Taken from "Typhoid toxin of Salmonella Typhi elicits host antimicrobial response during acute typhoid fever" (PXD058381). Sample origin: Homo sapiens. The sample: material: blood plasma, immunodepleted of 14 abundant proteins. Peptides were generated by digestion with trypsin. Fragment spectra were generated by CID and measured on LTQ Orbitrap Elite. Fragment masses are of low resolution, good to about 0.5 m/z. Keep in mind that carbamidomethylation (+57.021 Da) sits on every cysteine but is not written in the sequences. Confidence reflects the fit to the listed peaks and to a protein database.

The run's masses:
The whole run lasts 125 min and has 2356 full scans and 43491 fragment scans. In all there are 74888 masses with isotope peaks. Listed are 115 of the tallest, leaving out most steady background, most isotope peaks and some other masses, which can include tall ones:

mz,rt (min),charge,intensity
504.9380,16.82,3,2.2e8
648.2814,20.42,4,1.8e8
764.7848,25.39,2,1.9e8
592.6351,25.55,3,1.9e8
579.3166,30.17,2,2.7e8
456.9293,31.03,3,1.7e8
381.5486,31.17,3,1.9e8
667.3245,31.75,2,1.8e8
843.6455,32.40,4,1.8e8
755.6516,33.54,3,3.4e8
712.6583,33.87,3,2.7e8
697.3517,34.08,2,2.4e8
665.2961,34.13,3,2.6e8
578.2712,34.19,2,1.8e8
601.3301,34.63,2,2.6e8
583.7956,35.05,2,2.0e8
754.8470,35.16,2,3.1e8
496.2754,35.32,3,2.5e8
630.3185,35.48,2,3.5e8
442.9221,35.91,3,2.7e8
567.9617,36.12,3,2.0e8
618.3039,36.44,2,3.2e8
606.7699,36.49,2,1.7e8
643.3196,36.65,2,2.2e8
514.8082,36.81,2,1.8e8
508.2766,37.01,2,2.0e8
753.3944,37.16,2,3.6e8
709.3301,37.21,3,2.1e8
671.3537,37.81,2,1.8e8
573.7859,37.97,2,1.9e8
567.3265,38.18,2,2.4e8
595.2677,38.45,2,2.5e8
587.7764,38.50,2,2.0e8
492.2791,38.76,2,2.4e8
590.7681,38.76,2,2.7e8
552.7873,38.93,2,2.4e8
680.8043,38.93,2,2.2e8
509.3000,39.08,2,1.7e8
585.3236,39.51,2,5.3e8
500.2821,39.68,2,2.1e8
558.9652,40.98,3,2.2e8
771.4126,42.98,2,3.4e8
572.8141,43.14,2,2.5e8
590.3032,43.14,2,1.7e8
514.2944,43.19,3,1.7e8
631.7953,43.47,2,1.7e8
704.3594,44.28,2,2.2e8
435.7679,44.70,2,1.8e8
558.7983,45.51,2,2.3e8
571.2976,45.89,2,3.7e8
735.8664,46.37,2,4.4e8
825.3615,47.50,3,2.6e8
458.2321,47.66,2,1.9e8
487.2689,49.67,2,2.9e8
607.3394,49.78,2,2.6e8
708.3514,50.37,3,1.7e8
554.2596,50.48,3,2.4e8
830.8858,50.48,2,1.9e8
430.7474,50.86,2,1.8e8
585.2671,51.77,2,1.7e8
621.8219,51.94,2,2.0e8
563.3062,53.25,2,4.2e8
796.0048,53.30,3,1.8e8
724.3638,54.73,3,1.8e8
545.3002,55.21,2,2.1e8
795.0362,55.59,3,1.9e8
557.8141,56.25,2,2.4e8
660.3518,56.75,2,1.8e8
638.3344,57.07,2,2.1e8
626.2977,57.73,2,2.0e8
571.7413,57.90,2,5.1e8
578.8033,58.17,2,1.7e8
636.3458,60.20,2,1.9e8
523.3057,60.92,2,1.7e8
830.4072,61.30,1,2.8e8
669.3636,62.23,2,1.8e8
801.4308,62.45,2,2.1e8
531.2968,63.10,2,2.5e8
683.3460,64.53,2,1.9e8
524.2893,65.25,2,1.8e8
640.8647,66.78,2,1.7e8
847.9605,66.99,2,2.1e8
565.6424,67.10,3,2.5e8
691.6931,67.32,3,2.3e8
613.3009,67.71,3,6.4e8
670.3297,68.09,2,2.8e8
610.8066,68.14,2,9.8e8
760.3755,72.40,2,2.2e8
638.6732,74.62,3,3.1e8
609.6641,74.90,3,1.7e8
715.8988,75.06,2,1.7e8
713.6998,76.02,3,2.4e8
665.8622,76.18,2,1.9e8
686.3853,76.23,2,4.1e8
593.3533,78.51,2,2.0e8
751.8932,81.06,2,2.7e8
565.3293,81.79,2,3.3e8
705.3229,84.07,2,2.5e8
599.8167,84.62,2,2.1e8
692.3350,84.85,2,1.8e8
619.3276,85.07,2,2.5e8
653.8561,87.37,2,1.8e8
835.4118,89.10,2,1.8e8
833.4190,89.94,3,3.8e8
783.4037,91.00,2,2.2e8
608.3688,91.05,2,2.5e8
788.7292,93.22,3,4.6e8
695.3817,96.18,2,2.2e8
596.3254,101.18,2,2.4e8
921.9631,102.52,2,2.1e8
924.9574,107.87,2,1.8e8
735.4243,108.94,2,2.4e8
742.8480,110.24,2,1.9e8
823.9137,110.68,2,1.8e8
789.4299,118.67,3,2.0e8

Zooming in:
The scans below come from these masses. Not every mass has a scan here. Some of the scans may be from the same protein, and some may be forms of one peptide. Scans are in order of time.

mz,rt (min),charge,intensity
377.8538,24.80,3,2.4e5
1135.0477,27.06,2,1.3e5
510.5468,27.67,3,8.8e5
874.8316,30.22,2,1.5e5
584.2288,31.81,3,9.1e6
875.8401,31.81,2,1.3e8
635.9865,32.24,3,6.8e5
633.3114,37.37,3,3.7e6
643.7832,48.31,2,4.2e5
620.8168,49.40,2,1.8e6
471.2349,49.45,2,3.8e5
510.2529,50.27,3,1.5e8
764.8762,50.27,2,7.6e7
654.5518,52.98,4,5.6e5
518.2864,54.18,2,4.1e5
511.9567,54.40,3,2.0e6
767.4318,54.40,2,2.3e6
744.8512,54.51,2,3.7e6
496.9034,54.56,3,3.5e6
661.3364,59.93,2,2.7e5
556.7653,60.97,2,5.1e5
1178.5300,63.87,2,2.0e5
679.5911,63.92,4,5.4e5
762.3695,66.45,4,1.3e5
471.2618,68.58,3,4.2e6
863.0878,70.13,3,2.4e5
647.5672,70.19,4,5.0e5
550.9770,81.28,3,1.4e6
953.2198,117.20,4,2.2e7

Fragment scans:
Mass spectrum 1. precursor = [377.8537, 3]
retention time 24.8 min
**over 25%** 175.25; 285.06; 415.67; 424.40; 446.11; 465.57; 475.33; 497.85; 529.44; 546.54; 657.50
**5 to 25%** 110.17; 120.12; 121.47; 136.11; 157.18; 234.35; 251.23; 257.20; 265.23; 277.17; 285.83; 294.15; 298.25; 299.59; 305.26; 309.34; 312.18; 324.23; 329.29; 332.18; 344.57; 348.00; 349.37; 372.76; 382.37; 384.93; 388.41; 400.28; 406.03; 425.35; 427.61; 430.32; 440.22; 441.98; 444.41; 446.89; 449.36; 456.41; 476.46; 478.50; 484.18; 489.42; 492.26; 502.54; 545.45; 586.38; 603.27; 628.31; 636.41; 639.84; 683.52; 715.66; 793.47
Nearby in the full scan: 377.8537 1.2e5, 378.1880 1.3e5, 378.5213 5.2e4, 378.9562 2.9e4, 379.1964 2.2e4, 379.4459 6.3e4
Labelled peaks: 175.25: y1 +R, 312.18: y2 +H, 475.33: y3 +Y, 603.27: y4 +Q, 251.23: y5^3 +F, 424.40: y6^2 +P, 497.85: y7^2 +F, 285.06: b2 +HF, 382.37: b3 +P, 529.44: b4 +F, 265.23: b4^2, 657.50: b5 +Q, 329.29: b5^2, 586.38: y4-NH3, 257.20: a2, 110.17: Imm-H, 120.12: Imm-F, 136.11: Imm-Y, 476.46: y3 M+1
Top candidate: HFPFQYHR - 99%
Source protein: Coagulation factor XII (F12, P00748)

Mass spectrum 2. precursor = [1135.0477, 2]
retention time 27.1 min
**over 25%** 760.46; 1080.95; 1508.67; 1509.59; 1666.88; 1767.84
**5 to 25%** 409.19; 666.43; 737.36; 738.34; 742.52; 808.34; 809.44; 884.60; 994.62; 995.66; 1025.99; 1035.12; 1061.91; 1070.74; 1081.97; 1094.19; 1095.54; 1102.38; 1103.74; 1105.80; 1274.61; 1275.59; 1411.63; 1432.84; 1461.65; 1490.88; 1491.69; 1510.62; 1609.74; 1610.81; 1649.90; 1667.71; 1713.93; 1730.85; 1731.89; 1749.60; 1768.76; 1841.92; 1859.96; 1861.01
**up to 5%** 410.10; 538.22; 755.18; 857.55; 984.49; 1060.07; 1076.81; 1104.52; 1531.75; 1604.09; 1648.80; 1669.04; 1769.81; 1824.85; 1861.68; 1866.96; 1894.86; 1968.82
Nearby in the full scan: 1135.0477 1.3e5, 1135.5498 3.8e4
Labelled peaks: 409.19: y3 +PHR, 538.22: y4 +E, 666.43: y5 +Q, 737.36: y6 +A, 808.34: y7 +A, 994.62: y8 +W, 1411.63: y11 +CQE, 1508.67: y12 +P, 1609.74: y13 +T, 1666.88: y14 +G, 1767.84: y15 +T, 884.60: y15^2, 1866.96: y16 +V, 984.49: y17^2 +T, 1035.12: y18^2 +T, 1070.74: y19^2 +A, 760.46: b8, 857.55: b9 +P, 1274.61: b12 +CQE, 1531.75: b14 +WA, 1730.85: b16 +AQ, 1859.96: b17 +E, 1490.88: y12-H2O, 1491.69: y12-NH3, 1648.80: y14-H2O, 742.52: b8-H2O, 1713.93: b16-NH3, 1841.92: b17-H2O, 1432.84: a13, 410.10: y3 M+1, 738.34: y6 M+1, 809.44: y7 M+1, 995.66: y8 M+1, 1275.59: b12 M+1, 1509.59: y12 M+1, 1667.71: y14 M+1, 1731.89: b16 M+1, 1768.76: y15 M+1, 1861.01: b17 M+1
Top candidate: KATTVTGTPCQEWAAQEPHR as its M+1 isotope - 99%
Source protein: Apolipoprotein(a) (LPA, P08519)

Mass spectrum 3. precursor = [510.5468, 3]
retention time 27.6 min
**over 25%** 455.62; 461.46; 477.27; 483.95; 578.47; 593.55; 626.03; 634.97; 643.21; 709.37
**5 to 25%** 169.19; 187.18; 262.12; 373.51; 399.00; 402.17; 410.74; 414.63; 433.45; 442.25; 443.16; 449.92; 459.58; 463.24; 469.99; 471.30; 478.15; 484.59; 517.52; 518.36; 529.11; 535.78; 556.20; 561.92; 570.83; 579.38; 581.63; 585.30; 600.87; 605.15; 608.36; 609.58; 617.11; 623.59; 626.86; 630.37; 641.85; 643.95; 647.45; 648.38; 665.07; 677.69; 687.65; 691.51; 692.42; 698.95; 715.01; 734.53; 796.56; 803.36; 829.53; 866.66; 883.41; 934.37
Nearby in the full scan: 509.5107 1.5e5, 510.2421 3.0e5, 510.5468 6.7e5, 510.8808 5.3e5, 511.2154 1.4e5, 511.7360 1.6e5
Labelled peaks: 477.27: y4, 578.47: y5 +T, 709.37: y6 +M, 796.56: y7 +S, 399.00: y7^2, 883.41: y8 +S, 442.25: y8^2, 570.83: y10^2 +AW, 634.97: y11^2 +Q, 715.01: y12^2 +C, 262.12: b2 +TC, 461.46: b4 +QA, 647.45: b5 +W, 734.53: b6 +S, 626.03: y11-H2O^2, 630.37: b5-NH3, 402.17: b7-H2O^2, 934.37: b8-H2O, 478.15: y4 M+1, 579.38: y5 M+1
Top candidate: TCQAWSSMTPHSH - 99%
Source protein: Apolipoprotein(a) (LPA, P08519)

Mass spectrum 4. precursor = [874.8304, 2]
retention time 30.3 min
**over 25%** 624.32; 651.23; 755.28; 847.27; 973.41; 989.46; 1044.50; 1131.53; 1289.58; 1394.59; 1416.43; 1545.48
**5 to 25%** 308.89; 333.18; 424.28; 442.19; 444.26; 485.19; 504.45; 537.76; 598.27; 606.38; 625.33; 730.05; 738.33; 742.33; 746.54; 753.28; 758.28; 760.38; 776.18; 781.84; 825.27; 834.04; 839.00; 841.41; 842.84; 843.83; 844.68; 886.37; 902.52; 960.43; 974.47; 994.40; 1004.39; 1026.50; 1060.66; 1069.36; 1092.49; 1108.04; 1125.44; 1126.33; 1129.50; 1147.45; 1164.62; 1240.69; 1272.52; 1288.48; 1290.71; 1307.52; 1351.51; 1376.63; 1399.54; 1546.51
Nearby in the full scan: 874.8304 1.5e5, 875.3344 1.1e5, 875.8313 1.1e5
Labelled peaks: no assignments
Top candidate: no peptide assigned

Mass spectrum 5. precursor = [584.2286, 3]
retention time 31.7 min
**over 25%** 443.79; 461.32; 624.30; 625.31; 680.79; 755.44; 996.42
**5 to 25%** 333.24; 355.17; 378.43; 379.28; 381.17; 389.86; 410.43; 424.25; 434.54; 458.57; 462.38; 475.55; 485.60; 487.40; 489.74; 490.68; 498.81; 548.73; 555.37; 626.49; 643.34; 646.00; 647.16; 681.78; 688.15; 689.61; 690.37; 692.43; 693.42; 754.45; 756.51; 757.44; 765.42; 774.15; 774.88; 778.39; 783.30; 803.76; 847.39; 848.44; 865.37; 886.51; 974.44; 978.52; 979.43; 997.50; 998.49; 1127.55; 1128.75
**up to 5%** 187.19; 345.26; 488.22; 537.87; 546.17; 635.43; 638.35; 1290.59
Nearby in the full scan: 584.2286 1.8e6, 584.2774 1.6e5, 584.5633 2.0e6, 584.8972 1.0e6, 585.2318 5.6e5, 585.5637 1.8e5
Labelled peaks: 333.24: y3 +EGK, 461.32: y4 +Q, 624.30: y5 +Y, 755.44: y6 +M, 378.43: y6^2, 886.51: y7 +M, 443.79: y7^2, 487.40: y8^2 +S, 754.45: y13^2, 783.30: y14^2 +G, 778.39: b8, 389.86: b8^2, 865.37: b9 +S, 996.42: b10 +M, 498.81: b10^2, 1127.55: b11 +M, 1290.59: b12 +Y, 646.00: b12^2, 680.79: y12-H2O^2, 355.17: b4-H2O, 847.39: b9-H2O, 424.25: b9-H2O^2, 489.74: b10-H2O^2, 555.37: b11-H2O^2, 765.42: b14-H2O^2, 345.26: a4, 462.38: y4 M+1, 625.31: y5 M+1, 756.51: y6 M+1, 848.44: b9-H2O M+1, 997.50: b10 M+1
Top candidate: ADGESCSASMMYQEGK - 99%
Source protein: Antithrombin-III (SERPINC1, P01008)

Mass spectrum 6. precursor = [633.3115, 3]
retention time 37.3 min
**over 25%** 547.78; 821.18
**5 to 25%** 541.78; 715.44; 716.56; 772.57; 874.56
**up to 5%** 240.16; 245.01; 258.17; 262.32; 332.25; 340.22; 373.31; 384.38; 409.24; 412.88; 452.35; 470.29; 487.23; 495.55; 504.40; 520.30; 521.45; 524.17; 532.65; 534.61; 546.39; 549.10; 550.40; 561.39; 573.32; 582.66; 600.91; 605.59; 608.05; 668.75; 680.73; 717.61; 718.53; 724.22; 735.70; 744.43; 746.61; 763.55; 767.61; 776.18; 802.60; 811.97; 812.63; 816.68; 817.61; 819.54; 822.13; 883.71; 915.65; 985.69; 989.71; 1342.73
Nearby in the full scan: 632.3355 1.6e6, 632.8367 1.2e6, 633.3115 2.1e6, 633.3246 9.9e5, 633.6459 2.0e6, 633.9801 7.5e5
Labelled peaks: 409.24: y7^2, 874.56: y8 +G, 724.22: y13^2, 772.57: y14^2 +P, 821.18: y15^2 +P, 547.78: y15^3, 258.17: b2 +EQ, 763.55: y14-H2O^2, 811.97: y15-H2O^2
Top candidate: EQPPSLTRN[Deamidated]GPLSCGQR - 98%
Source protein: Coagulation factor XII (F12, P00748)

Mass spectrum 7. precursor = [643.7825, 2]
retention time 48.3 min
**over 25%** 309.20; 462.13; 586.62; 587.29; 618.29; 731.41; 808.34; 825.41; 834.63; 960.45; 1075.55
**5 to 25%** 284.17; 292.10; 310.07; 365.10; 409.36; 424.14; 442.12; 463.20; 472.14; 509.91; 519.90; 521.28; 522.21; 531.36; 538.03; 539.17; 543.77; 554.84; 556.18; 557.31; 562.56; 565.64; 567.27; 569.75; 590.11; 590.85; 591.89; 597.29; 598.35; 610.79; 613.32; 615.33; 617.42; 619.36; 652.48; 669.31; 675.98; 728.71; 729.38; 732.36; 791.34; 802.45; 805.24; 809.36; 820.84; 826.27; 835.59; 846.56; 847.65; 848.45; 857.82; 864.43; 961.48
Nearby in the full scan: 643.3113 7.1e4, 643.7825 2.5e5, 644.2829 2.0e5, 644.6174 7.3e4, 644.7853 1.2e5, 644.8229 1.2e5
Labelled peaks: 365.10: y2 +WC, 462.13: y3 +P, 618.29: y4 +R, 731.41: y5 +I, 846.56: y6 +D, 960.45: y7 +N, 1075.55: y8 +D, 586.62: y9^2 +P, 556.18: b5, 669.31: b6 +I, 825.41: b7 +R, 309.20: b3-H2O, 424.14: b4-NH3, 539.17: b5-NH3, 808.34: b7-NH3, 463.20: y3 M+1, 619.36: y4 M+1, 732.36: y5 M+1, 809.36: b7-NH3 M+1, 826.27: b7 M+1, 961.48: y7 M+1
Top candidate: NPDNDIRPWC - 99%
Source protein: Coagulation factor XII (F12, P00748)

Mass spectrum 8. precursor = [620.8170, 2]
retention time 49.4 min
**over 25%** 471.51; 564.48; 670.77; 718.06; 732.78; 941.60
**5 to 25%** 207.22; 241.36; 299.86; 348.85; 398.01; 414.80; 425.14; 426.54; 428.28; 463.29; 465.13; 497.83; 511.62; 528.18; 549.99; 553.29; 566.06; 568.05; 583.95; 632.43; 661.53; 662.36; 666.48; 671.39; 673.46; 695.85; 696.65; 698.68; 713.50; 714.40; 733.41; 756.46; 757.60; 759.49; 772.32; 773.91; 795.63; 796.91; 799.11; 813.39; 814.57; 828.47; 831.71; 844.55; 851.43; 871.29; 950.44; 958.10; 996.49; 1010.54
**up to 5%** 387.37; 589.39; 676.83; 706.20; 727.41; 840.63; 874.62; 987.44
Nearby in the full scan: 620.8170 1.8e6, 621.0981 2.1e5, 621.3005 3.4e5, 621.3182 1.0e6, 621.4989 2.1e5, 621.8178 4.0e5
Labelled peaks: 553.29: y5, 713.50: y6 +C, 828.47: y7 +D, 414.80: y7^2, 941.60: y8 +I, 471.51: y8^2, 564.48: y9^2 +W, 528.18: b4, 727.41: b6-H2O, 714.40: y6 M+1
Top candidate: IWIDCGIHAR - 99%
Source protein: Carboxypeptidase B2 (CPB2, Q96IY4)

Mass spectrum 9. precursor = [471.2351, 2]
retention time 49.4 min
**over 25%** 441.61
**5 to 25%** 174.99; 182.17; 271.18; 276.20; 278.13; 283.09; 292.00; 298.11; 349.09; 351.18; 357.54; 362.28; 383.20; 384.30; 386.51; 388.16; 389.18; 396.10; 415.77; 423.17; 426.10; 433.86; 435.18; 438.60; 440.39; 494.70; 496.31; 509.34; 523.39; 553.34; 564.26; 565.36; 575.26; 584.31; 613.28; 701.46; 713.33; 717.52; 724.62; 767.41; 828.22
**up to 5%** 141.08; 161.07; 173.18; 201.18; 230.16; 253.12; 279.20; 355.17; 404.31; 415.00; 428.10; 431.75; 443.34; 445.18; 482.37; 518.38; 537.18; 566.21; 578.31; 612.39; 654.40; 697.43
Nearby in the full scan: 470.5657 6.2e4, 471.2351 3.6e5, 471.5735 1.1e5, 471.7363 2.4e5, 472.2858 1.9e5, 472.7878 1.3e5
Labelled peaks: 383.20: y3 +HAR, 496.31: y4 +I, 553.34: y5 +G, 713.33: y6 +C, 389.18: b3 +IDC, 767.41: b7, 384.30: b7^2, 428.10: b4-H2O, 201.18: a2
Top candidate: IDCGIHAR - 99%
Source protein: Carboxypeptidase B2 (CPB2, Q96IY4) (or a close relative)

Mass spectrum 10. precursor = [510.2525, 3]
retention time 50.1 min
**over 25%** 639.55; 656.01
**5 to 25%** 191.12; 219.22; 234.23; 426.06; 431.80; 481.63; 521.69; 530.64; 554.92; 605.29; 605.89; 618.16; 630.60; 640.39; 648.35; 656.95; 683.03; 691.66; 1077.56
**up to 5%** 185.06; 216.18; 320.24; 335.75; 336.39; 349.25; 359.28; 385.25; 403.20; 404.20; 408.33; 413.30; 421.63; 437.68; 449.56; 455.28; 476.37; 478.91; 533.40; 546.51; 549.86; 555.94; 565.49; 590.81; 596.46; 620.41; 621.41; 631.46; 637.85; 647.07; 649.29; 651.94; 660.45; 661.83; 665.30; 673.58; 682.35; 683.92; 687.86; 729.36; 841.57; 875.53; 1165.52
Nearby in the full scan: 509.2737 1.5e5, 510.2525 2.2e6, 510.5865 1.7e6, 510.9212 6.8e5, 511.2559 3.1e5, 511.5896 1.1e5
Labelled peaks: 234.23: y2 +SK, 533.40: y5 +LAD, 481.63: y8^2 +YQH, 554.92: y9^2 +F, 605.29: y10^2 +T, 656.01: y11^2 +T, 437.68: y11^3, 691.66: y12^2 +A, 219.22: b2 +FA, 320.24: b3 +T, 648.35: b11^2, 647.07: y11-H2O^2, 431.80: y11-H2O^3, 682.35: y12-H2O^2, 639.55: b11-H2O^2, 191.12: a2
Top candidate: FATTFYQHLADSK - 99%
Source protein: Antithrombin-III (SERPINC1, P01008)

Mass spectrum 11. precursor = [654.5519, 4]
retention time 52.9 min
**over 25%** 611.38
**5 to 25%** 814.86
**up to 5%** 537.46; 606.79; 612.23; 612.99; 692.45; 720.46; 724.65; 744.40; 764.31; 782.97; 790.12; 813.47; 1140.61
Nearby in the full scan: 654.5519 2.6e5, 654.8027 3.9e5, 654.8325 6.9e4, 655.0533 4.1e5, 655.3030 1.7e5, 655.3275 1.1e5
Labelled peaks: 814.86: y23^3 or b24^3
Top candidate: SSPGGASFYHWGAAVPHSQGDALCR - 60%; alternatively another sequence or form - 40%
Source protein: A disintegrin and metalloproteinase with thrombospondin motifs 13 (ADAMTS13, Q76LX8), if the peptide is right

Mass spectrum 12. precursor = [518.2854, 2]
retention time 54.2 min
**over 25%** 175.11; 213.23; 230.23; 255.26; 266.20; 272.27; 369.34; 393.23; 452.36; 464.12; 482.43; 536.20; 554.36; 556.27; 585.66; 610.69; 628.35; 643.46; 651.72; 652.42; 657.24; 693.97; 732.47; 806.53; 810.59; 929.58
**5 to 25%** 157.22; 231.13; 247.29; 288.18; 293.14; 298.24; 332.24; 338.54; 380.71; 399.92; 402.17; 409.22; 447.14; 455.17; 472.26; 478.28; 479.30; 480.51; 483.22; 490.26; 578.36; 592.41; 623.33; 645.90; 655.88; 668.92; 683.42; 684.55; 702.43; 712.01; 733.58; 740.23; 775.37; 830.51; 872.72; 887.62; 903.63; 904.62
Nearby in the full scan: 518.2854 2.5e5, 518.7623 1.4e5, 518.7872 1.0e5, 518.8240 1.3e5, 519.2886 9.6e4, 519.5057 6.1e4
Labelled peaks: 230.23: y2 +PN, 393.23: y3 +Y, 556.27: y4 +Y, 643.46: b5, 806.53: b6 +Y, 903.63: b7 +P, 452.36: b7^2 or a4
Top candidate: RIPLYYPN - 98%
Source protein: Apolipoprotein(a) (LPA, P08519)

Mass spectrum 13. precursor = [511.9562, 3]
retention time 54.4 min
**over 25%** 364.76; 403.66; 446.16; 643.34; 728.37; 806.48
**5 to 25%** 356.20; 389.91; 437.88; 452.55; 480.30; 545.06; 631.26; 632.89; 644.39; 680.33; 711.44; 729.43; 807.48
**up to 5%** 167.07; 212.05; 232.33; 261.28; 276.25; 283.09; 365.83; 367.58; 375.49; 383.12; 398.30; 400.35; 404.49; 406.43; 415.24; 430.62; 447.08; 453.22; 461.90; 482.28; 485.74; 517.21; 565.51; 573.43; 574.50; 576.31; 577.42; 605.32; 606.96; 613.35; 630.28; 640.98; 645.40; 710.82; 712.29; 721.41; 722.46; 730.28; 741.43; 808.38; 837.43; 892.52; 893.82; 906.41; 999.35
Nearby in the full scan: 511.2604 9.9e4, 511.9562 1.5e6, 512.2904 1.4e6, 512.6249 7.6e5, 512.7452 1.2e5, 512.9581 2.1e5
Compared with scan 12, the neutral mass is about 498.29 Da heavier. The peaks in common include that scan's b5 and b6. Moved by the same mass: scan 12's y2 to 728.37 (y7 here).
Labelled peaks: 517.21: y5, 631.26: y6 +N, 728.37: y7 +P, 364.76: y7^2, 632.89: y11^2, 480.30: b4, 643.34: b5 +Y, 806.48: b6 +Y, 403.66: b6^2, 452.55: b7^2 +P, 545.06: b9^2 +NA, 573.43: b10^2 +G, 630.28: b11^2 +L, 356.20: y7-NH3^2 or y7-H2O^2, 446.16: y4 or y8^2, 680.33: b12^2 or y12-H2O^2, 644.39: b5 M+1, 729.43: y7 M+1, 807.48: b6 M+1
Top candidate: RIPLYYPNAGLTR - 99%
Source protein: Apolipoprotein(a) (LPA, P08519)

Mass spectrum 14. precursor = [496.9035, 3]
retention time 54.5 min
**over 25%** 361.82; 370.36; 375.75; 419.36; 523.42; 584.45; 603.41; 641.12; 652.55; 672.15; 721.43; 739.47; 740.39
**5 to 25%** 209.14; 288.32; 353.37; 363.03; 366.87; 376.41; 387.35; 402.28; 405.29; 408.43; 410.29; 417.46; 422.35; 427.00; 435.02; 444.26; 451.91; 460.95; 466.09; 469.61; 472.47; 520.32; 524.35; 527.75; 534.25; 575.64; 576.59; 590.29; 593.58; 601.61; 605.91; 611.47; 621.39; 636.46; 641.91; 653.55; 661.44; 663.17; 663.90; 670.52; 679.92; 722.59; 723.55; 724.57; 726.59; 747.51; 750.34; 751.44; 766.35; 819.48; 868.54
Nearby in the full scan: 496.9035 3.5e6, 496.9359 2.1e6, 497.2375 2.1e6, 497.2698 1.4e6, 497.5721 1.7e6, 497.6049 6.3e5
Labelled peaks: 422.35: y3 +FQK, 523.42: y4 +T, 652.55: y5 +E, 739.47: y6 +S, 370.36: y6^2, 601.61: y9^2 +EWF, 288.32: b2 +MR, 209.14: b3^2 +E, 603.41: b4 +W, 750.34: b5 +F, 375.75: b5^2, 419.36: b6^2 +S, 534.25: b8^2 +ET, 672.15: b10^2 +FQ, 405.29: y3-NH3, 868.54: y7-H2O, 670.52: y10-H2O^2, 819.48: b6-H2O, 410.29: b6-H2O^2, 524.35: y4 M+1, 653.55: y5 M+1, 751.44: b5 M+1
Top candidate: MREWFSETFQK - 99%
Source protein: Apolipoprotein C-I (APOC1, P02654)

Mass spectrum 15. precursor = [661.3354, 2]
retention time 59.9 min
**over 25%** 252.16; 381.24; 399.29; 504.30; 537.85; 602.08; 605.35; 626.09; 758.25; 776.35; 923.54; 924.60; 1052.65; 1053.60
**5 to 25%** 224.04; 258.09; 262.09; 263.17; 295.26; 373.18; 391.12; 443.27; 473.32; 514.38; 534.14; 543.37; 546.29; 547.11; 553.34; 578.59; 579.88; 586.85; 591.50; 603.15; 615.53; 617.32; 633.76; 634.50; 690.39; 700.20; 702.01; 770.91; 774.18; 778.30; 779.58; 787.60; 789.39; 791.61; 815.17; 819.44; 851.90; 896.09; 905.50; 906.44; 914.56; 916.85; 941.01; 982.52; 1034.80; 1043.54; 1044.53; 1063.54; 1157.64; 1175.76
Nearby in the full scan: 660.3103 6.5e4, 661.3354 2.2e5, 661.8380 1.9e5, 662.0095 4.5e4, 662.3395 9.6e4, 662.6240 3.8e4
Labelled peaks: 262.09: y2 +DK, 391.12: y3 +E, 504.30: y4 +L, 605.35: y5 +T, 776.35: y7 +GN, 923.54: y8 +F, 1052.65: y9 +E, 399.29: b3 +[Formyl]-LKE, 546.29: b4 +F, 373.18: y3-H2O, 905.50: y8-H2O, 252.16: b2-H2O, 381.24: b3-H2O, 914.56: b8-NH3, 1043.54: b9-NH3, 1157.64: b10-H2O, 1053.60: y9 M+1
Top candidate: [Formyl]-LKEFGNTLEDK - 85%; alternatively another sequence or form - 15%
Source protein: Apolipoprotein C-I (APOC1, P02654)

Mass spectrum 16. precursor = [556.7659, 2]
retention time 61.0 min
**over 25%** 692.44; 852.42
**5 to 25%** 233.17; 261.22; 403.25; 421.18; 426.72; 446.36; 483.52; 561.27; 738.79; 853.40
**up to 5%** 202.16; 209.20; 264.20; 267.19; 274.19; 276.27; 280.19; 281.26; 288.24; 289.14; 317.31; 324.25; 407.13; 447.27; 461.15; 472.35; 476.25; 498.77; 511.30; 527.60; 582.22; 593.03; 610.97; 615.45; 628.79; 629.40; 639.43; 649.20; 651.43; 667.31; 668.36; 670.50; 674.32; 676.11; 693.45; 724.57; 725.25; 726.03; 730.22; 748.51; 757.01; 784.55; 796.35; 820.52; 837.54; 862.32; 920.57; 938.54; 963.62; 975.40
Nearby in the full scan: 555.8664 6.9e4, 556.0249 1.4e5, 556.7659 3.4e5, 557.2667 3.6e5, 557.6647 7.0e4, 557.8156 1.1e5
Labelled peaks: 288.24: y2 +LR, 446.36: y4 +SA, 561.27: y5 +D, 692.44: y6 +M, 852.42: y7 +C, 426.72: y7^2, 483.52: y8^2 +L, 261.22: b2 +FL, 421.18: b3 +C, 667.31: b5 +MD, 403.25: b3-H2O, 233.17: a2, 447.27: y4 M+1, 668.36: b5 M+1, 693.45: y6 M+1, 853.40: y7 M+1
Top candidate: FLCMDSALR - 99%
Source protein: A disintegrin and metalloproteinase with thrombospondin motifs 13 (ADAMTS13, Q76LX8)

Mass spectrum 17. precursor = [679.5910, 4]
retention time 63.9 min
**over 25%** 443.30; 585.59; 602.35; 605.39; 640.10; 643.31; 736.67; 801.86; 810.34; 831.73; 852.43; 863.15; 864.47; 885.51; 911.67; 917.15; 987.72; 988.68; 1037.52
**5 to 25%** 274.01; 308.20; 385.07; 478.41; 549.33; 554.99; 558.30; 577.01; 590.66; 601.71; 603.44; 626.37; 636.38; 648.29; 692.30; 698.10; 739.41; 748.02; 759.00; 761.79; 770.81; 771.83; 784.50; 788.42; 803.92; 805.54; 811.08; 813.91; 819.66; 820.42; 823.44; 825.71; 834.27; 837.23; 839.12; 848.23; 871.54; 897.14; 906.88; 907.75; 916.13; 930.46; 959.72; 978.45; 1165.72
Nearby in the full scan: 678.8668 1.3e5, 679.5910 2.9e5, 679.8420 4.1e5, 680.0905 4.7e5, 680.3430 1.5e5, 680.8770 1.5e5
Labelled peaks: 602.35: y5, 788.42: y6 +W, 885.51: y7 +P, 930.46: y15^2, 640.10: y16^3 +G, 987.72: y17^2 +G, 1165.72: y21^2, 863.15: y23^3 +CP, 443.30: b4, 643.31: b6 +SI, 558.30: b11^2, 916.13: b17^2, 810.34: b22^3, 626.37: b6-NH3
Top candidate: KCPGSIVGGCVAHPHSWPWQVSLR - 99%
Source protein: Apolipoprotein(a) (LPA, P08519)

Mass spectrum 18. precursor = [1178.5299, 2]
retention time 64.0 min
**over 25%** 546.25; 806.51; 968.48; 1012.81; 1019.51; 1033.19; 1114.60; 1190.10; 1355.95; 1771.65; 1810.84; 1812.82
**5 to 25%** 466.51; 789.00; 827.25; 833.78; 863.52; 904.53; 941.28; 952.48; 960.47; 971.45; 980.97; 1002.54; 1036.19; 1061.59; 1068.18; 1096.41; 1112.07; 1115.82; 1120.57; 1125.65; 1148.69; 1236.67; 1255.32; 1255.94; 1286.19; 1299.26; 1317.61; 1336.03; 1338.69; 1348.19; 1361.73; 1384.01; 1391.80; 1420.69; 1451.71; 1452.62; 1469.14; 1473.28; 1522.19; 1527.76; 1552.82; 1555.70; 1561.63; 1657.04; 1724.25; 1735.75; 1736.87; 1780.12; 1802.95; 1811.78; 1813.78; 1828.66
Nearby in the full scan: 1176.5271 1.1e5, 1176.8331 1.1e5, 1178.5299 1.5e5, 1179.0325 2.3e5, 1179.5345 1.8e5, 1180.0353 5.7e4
Labelled peaks: 546.25: y4, 1019.51: y8, 1120.57: y9 +T, 1452.62: y12 +CAT, 1735.75: y14 +PW, 980.97: y16^2 +PQ, 904.53: b8, 1236.67: b11 +CAT, 1810.84: b16, 1002.54: y8-NH3, 1811.78: b16 M+1
Top candidate: [Formyl]-GRPGPQPWCATTPNFDQDQR - 30%; alternatively another sequence or form - 70%
Source protein: Coagulation factor XII (F12, P00748), if the peptide is right

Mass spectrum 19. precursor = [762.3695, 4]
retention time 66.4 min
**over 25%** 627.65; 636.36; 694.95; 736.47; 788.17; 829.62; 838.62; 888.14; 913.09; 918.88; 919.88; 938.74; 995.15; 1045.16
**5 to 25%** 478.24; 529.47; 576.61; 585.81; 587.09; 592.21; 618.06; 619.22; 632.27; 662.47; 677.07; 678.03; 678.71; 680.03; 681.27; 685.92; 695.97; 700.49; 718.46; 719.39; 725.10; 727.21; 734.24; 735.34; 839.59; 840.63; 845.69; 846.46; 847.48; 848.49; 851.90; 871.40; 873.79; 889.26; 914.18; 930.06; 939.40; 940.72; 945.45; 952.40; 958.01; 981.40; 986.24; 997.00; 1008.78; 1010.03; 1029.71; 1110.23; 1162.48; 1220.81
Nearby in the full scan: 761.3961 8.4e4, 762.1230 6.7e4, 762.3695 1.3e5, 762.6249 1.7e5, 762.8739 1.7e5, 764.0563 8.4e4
Labelled peaks: 788.17: y12^2, 838.62: y13^2 +T, 888.14: y14^2 +V, 938.74: y15^2 +T, 1045.16: y17^2 +VL, 529.47: b9^2, 636.36: b11^2 +LT, 685.92: b12^2 +V, 736.47: b13^2 +T, 829.62: b15^2 +GE, 958.01: b17^2 +PC, 585.81: b10^2 or b16^3, 995.15: y16^2 or y7
Top candidate: YKAEEHTVVLTVTGEPCHFPFQ[Deamidated]YHR - 35%; alternatively another sequence or form - 65%
Source protein: Coagulation factor XII (F12, P00748), if the peptide is right

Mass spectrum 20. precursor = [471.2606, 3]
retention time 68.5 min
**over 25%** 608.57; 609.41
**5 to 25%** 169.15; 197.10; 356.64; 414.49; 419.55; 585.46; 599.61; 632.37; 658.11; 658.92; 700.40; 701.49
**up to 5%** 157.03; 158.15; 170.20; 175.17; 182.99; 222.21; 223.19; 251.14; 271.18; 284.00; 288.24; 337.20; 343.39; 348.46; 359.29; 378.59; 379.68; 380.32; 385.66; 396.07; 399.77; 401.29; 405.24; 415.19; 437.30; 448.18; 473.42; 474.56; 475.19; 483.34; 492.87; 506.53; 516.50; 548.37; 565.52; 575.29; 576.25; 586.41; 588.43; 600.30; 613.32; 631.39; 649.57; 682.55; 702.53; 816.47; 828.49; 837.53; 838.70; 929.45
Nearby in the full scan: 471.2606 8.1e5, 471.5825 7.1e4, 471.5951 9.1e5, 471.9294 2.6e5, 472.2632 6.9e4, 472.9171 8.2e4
Labelled peaks: 175.17: y1 +R, 401.29: y3 +LL, 585.46: y5 +LA, 700.40: y6 +D, 837.53: y7 +H, 483.34: y8^2 +Q, 608.57: y10^2 +SY, 658.11: y11^2 +V, 197.10: b2 +PV, 575.29: b5 +SYQ, 356.64: b6^2 +H, 414.49: b7^2 +D, 506.53: b9^2 +LA, 271.18: y2-NH3, 169.15: a2, 586.41: y5 M+1
Top candidate: PVSYQHDLALLR - 99%
Source protein: Coagulation factor XII (F12, P00748)

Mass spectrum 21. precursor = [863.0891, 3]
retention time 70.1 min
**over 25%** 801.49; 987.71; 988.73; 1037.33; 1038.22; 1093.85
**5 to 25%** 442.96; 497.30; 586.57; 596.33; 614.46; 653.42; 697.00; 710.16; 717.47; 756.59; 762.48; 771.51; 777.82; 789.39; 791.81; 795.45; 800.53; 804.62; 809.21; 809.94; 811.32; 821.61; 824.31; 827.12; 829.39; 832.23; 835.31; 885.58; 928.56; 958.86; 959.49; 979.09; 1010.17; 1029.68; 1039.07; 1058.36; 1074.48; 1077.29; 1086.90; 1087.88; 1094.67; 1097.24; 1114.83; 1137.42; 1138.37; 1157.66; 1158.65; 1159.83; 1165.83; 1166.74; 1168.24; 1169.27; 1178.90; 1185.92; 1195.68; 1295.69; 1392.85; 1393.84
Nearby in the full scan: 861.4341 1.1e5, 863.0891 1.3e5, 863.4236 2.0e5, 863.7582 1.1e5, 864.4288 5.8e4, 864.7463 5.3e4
Relative to scan 17, the neutral mass is about 128.09 Da lighter. Shared peaks include scan 17's y7, y17^2 and y21^2.
Labelled peaks: 885.58: y7, 1158.65: y9 +SW, 1295.69: y10 +H, 1392.85: y11 +P, 697.00: y11^2, 987.71: y17^2, 1037.33: y18^2 +V, 1093.85: y19^2 +I, 1137.42: y20^2 +S, 1165.83: y21^2 +G, 777.82: y21^3, 809.94: y22^3 +P, 614.46: b6, 1195.68: b12, 771.51: y6-NH3, 756.59: y12-H2O^2, 497.30: b5-H2O, 596.33: b6-H2O, 653.42: b7-H2O, 1159.83: y9 M+1, 1393.84: y11 M+1
Top candidate: CPGSIVGGCVAHPHSWPWQVSLR - 99%
Source protein: Apolipoprotein(a) (LPA, P08519)

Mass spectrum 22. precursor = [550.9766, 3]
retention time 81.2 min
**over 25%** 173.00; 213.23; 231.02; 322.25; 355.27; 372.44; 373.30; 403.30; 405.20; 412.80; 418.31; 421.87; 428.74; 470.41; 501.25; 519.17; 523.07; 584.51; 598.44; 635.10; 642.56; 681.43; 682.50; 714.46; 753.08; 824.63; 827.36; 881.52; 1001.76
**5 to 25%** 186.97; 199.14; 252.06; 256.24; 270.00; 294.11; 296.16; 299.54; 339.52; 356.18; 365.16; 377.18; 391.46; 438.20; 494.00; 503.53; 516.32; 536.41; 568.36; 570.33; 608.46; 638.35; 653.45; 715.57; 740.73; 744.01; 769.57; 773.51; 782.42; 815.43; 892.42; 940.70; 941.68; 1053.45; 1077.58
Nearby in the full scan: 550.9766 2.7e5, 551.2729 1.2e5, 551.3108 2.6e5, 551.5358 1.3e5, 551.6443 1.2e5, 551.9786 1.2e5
Labelled peaks: 501.25: y4, 598.44: y5 +P, 824.63: y7 +IL, 412.80: y7^2, 519.17: y9^2 +VL, 584.51: y10^2 +M, 635.10: y11^2 +T, 494.00: y13^3 +D[Dehydrated]I, 173.00: b2 +GD, 270.00: b3 +D[Dehydrated], 714.46: b7, 827.36: b8 +L, 940.70: b9 +I, 1053.45: b10 +L, 753.08: b14^2, 252.06: b3-H2O, 365.16: b4-H2O, 405.20: b8-H2O^2, 744.01: b14-H2O^2, 355.27: y3-H2O or a4, 715.57: b7 M+1
Top candidate: GDD[Dehydrated]ITMVLILPKPEK - 55%; alternatively GD[Dehydrated]DITMVLILPKPEK - 25%; alternatively another sequence or form - 20%
Same sequence; the site is what is uncertain.
Source protein: Antithrombin-III (SERPINC1, P01008), if the peptide is right

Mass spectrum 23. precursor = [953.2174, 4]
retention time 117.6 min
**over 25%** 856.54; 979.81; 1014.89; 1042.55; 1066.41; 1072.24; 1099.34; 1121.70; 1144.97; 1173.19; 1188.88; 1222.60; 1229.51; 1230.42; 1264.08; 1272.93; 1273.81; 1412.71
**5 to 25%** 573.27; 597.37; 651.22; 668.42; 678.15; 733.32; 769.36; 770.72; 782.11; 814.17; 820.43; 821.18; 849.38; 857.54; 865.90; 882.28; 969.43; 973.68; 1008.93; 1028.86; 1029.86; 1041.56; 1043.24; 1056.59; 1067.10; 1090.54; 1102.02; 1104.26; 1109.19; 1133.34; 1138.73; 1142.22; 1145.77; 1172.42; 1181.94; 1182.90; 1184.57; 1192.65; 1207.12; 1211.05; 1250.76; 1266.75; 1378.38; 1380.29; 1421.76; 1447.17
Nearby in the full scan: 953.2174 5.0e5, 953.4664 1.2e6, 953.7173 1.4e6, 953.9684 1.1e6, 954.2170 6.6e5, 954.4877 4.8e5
Labelled peaks: 597.37: y5, 668.42: y6 +A, 769.36: y7 +T, 856.54: y8 +S, 969.43: y9 +I, 1056.59: y10 +S, 1266.75: y12 +PL, 1042.55: b18^2, 1099.34: b19^2 +I, 1229.51: b21^2 +FL, 1272.93: b22^2 +S, 1014.89: b27^3, 1072.24: b29^3 +TA, 1144.97: b31^3 +FA, 857.54: y8 M+1
Top candidate: FATTFYQHLADSKNDN[Deamidated]DNIFLSPLSISTAFAMTK - 25%; alternatively FATTFYQHLADSKN[Deamidated]DNDNIFLSPLSISTAFAMTK - 25%; alternatively FATTFYQHLADSKNDNDN[Deamidated]IFLSPLSISTAFAMTK - 20%; alternatively FATTFYQ[Deamidated]HLADSKNDNDNIFLSPLSISTAFAMTK - 10%; alternatively another sequence or form - 20%
Same sequence; the site is what is uncertain.
Source protein: Antithrombin-III (SERPINC1, P01008)

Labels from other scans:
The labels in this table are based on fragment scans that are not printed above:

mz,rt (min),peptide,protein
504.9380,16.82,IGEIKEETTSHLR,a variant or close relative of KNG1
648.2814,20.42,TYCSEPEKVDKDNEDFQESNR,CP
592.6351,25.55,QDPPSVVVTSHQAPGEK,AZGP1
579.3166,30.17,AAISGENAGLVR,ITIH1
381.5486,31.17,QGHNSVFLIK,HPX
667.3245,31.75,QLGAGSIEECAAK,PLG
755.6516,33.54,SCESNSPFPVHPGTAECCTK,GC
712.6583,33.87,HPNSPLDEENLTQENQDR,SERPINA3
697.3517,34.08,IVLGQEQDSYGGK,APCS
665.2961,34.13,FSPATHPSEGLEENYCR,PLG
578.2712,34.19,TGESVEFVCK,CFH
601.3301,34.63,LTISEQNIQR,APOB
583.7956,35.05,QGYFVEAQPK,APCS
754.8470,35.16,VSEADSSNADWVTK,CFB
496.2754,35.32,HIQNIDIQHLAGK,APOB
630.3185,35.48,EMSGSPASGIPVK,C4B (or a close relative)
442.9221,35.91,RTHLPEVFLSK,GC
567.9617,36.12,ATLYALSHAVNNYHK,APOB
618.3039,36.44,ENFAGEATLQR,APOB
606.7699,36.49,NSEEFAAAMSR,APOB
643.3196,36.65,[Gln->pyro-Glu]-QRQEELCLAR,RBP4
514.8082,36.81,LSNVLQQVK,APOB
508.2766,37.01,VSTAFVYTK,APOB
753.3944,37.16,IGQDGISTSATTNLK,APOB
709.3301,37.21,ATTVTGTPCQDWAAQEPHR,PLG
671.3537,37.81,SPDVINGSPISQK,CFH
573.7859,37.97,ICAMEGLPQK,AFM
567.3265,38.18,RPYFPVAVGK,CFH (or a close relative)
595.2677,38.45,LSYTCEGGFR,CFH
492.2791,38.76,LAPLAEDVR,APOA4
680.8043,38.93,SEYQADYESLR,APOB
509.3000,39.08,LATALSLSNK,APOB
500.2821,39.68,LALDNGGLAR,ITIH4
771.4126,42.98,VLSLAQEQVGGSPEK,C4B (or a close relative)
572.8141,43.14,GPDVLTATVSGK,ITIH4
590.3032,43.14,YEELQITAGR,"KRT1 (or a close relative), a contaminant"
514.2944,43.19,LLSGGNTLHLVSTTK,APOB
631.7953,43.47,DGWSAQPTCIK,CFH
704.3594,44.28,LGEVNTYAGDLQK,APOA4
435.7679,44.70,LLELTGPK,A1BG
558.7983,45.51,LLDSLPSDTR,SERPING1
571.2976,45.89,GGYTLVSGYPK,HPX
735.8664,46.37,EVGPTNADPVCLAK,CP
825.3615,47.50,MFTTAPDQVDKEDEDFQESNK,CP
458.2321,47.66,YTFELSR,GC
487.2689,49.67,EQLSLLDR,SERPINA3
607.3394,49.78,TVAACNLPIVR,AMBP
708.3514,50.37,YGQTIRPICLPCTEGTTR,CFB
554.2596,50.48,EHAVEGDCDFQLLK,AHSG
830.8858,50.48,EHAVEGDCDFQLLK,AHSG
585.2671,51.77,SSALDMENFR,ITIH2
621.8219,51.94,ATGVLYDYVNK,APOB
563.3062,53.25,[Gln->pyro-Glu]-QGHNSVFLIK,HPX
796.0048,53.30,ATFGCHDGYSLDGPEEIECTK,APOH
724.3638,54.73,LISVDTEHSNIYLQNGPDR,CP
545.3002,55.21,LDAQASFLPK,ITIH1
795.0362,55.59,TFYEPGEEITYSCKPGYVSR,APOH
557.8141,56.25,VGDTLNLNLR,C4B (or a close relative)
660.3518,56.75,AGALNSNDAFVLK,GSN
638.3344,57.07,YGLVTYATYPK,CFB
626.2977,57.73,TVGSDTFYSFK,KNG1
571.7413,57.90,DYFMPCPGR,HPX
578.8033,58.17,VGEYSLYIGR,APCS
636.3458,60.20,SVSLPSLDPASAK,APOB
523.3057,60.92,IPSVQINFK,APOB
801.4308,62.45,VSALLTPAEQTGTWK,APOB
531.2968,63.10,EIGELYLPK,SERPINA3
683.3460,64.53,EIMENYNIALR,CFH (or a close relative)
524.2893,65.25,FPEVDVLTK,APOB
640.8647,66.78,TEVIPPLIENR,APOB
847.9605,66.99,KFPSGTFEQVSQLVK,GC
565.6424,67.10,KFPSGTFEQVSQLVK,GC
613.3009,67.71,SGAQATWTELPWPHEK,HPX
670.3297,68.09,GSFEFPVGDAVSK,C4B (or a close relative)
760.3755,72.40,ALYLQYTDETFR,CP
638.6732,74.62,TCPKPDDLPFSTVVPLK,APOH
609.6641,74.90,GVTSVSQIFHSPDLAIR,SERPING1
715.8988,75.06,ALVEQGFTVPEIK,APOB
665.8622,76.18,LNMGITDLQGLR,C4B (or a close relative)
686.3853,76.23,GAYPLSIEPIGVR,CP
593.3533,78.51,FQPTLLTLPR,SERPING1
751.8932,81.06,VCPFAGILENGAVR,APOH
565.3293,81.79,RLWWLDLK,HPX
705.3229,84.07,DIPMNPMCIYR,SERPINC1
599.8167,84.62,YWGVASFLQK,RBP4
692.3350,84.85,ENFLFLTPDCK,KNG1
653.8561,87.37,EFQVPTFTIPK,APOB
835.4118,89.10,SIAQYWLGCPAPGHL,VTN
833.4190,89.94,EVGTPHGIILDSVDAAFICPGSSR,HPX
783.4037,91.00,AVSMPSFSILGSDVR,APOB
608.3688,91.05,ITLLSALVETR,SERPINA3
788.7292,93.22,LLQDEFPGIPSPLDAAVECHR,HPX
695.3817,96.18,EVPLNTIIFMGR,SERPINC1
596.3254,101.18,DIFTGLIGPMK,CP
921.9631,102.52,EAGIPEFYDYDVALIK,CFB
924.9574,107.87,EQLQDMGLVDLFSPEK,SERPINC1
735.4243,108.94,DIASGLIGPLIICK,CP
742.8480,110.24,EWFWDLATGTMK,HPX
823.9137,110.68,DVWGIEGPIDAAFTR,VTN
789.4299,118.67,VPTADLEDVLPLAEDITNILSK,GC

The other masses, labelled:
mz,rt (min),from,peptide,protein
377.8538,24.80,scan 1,HFPFQYHR,F12
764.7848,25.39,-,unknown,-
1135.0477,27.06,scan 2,KATTVTGTPCQEWAAQEPHR as its M+1 isotope,LPA
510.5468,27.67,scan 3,TCQAWSSMTPHSH,LPA
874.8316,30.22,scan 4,unknown,-
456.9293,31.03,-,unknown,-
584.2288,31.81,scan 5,ADGESCSASMMYQEGK,SERPINC1
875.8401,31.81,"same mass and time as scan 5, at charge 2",ADGESCSASMMYQEGK,SERPINC1
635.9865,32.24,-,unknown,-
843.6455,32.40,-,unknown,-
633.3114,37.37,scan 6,EQPPSLTRN[Deamidated]GPLSCGQR,F12
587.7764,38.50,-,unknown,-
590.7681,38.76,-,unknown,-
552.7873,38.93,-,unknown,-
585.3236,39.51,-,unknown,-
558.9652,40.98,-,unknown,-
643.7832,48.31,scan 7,NPDNDIRPWC,F12
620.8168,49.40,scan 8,IWIDCGIHAR,CPB2
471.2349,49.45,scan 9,IDCGIHAR,CPB2 (or a close relative)
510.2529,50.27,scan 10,FATTFYQHLADSK,SERPINC1
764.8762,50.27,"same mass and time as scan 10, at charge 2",FATTFYQHLADSK,SERPINC1
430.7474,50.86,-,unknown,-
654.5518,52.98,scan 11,SSPGGASFYHWGAAVPHSQGDALCR (uncertain),"ADAMTS13, if the peptide is right"
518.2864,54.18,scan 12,RIPLYYPN,LPA
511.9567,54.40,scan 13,RIPLYYPNAGLTR,LPA
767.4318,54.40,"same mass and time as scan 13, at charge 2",RIPLYYPNAGLTR,LPA
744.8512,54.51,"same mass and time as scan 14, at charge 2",MREWFSETFQK,APOC1
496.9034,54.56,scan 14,MREWFSETFQK,APOC1
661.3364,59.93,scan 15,[Formyl]-LKEFGNTLEDK,APOC1
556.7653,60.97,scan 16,FLCMDSALR,ADAMTS13
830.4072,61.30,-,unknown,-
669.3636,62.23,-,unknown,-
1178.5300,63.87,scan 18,[Formyl]-GRPGPQPWCATTPNFDQDQR (only a guess),"F12, if the peptide is right"
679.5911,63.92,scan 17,KCPGSIVGGCVAHPHSWPWQVSLR,LPA
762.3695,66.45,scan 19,YKAEEHTVVLTVTGEPCHFPFQ[Deamidated]YHR (only a guess),"F12, if the peptide is right"
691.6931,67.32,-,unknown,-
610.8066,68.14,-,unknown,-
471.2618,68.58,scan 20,PVSYQHDLALLR,F12
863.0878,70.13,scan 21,CPGSIVGGCVAHPHSWPWQVSLR,LPA
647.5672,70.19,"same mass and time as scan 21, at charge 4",CPGSIVGGCVAHPHSWPWQVSLR,LPA
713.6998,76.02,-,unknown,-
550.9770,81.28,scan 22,GDD[Dehydrated]ITMVLILPKPEK (uncertain),"SERPINC1, if the peptide is right"
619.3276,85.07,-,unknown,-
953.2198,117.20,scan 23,FATTFYQHLADSKNDN[Deamidated]DNIFLSPLSISTAFAMTK (site uncertain),SERPINC1

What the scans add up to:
- Scans 1, 6, 7 and 20: 4 peptides of Coagulation factor XII (F12, P00748). These scans cover residues 48-55, 268-277, 346-362 and 455-466 of its 615 residues. Scans 18 and 19 may belong here too.
- Scans 2, 3, 12, 13, 17 and 21: 6 peptides of Apolipoprotein(a) (LPA, P08519). These scans cover residues 162-174, 1422-1434, 1732-1751 and 1815-1838 of its 2040 residues.
- Scans 5, 10 and 23: 3 peptides of Antithrombin-III (SERPINC1, P01008). These scans cover residues 90-123 and 274-289 of its 464 residues. Scan 22 may belong here too.
- Scans 8 and 9: 2 peptides of Carboxypeptidase B2 (CPB2, Q96IY4). These scans cover residues 174-183 of its 423 residues. 1 of the peptides could also come from a close relative.
- Scans 14 and 15: 2 peptides of Apolipoprotein C-I (APOC1, P02654). These scans cover residues 37-47 and 64-74 of its 83 residues.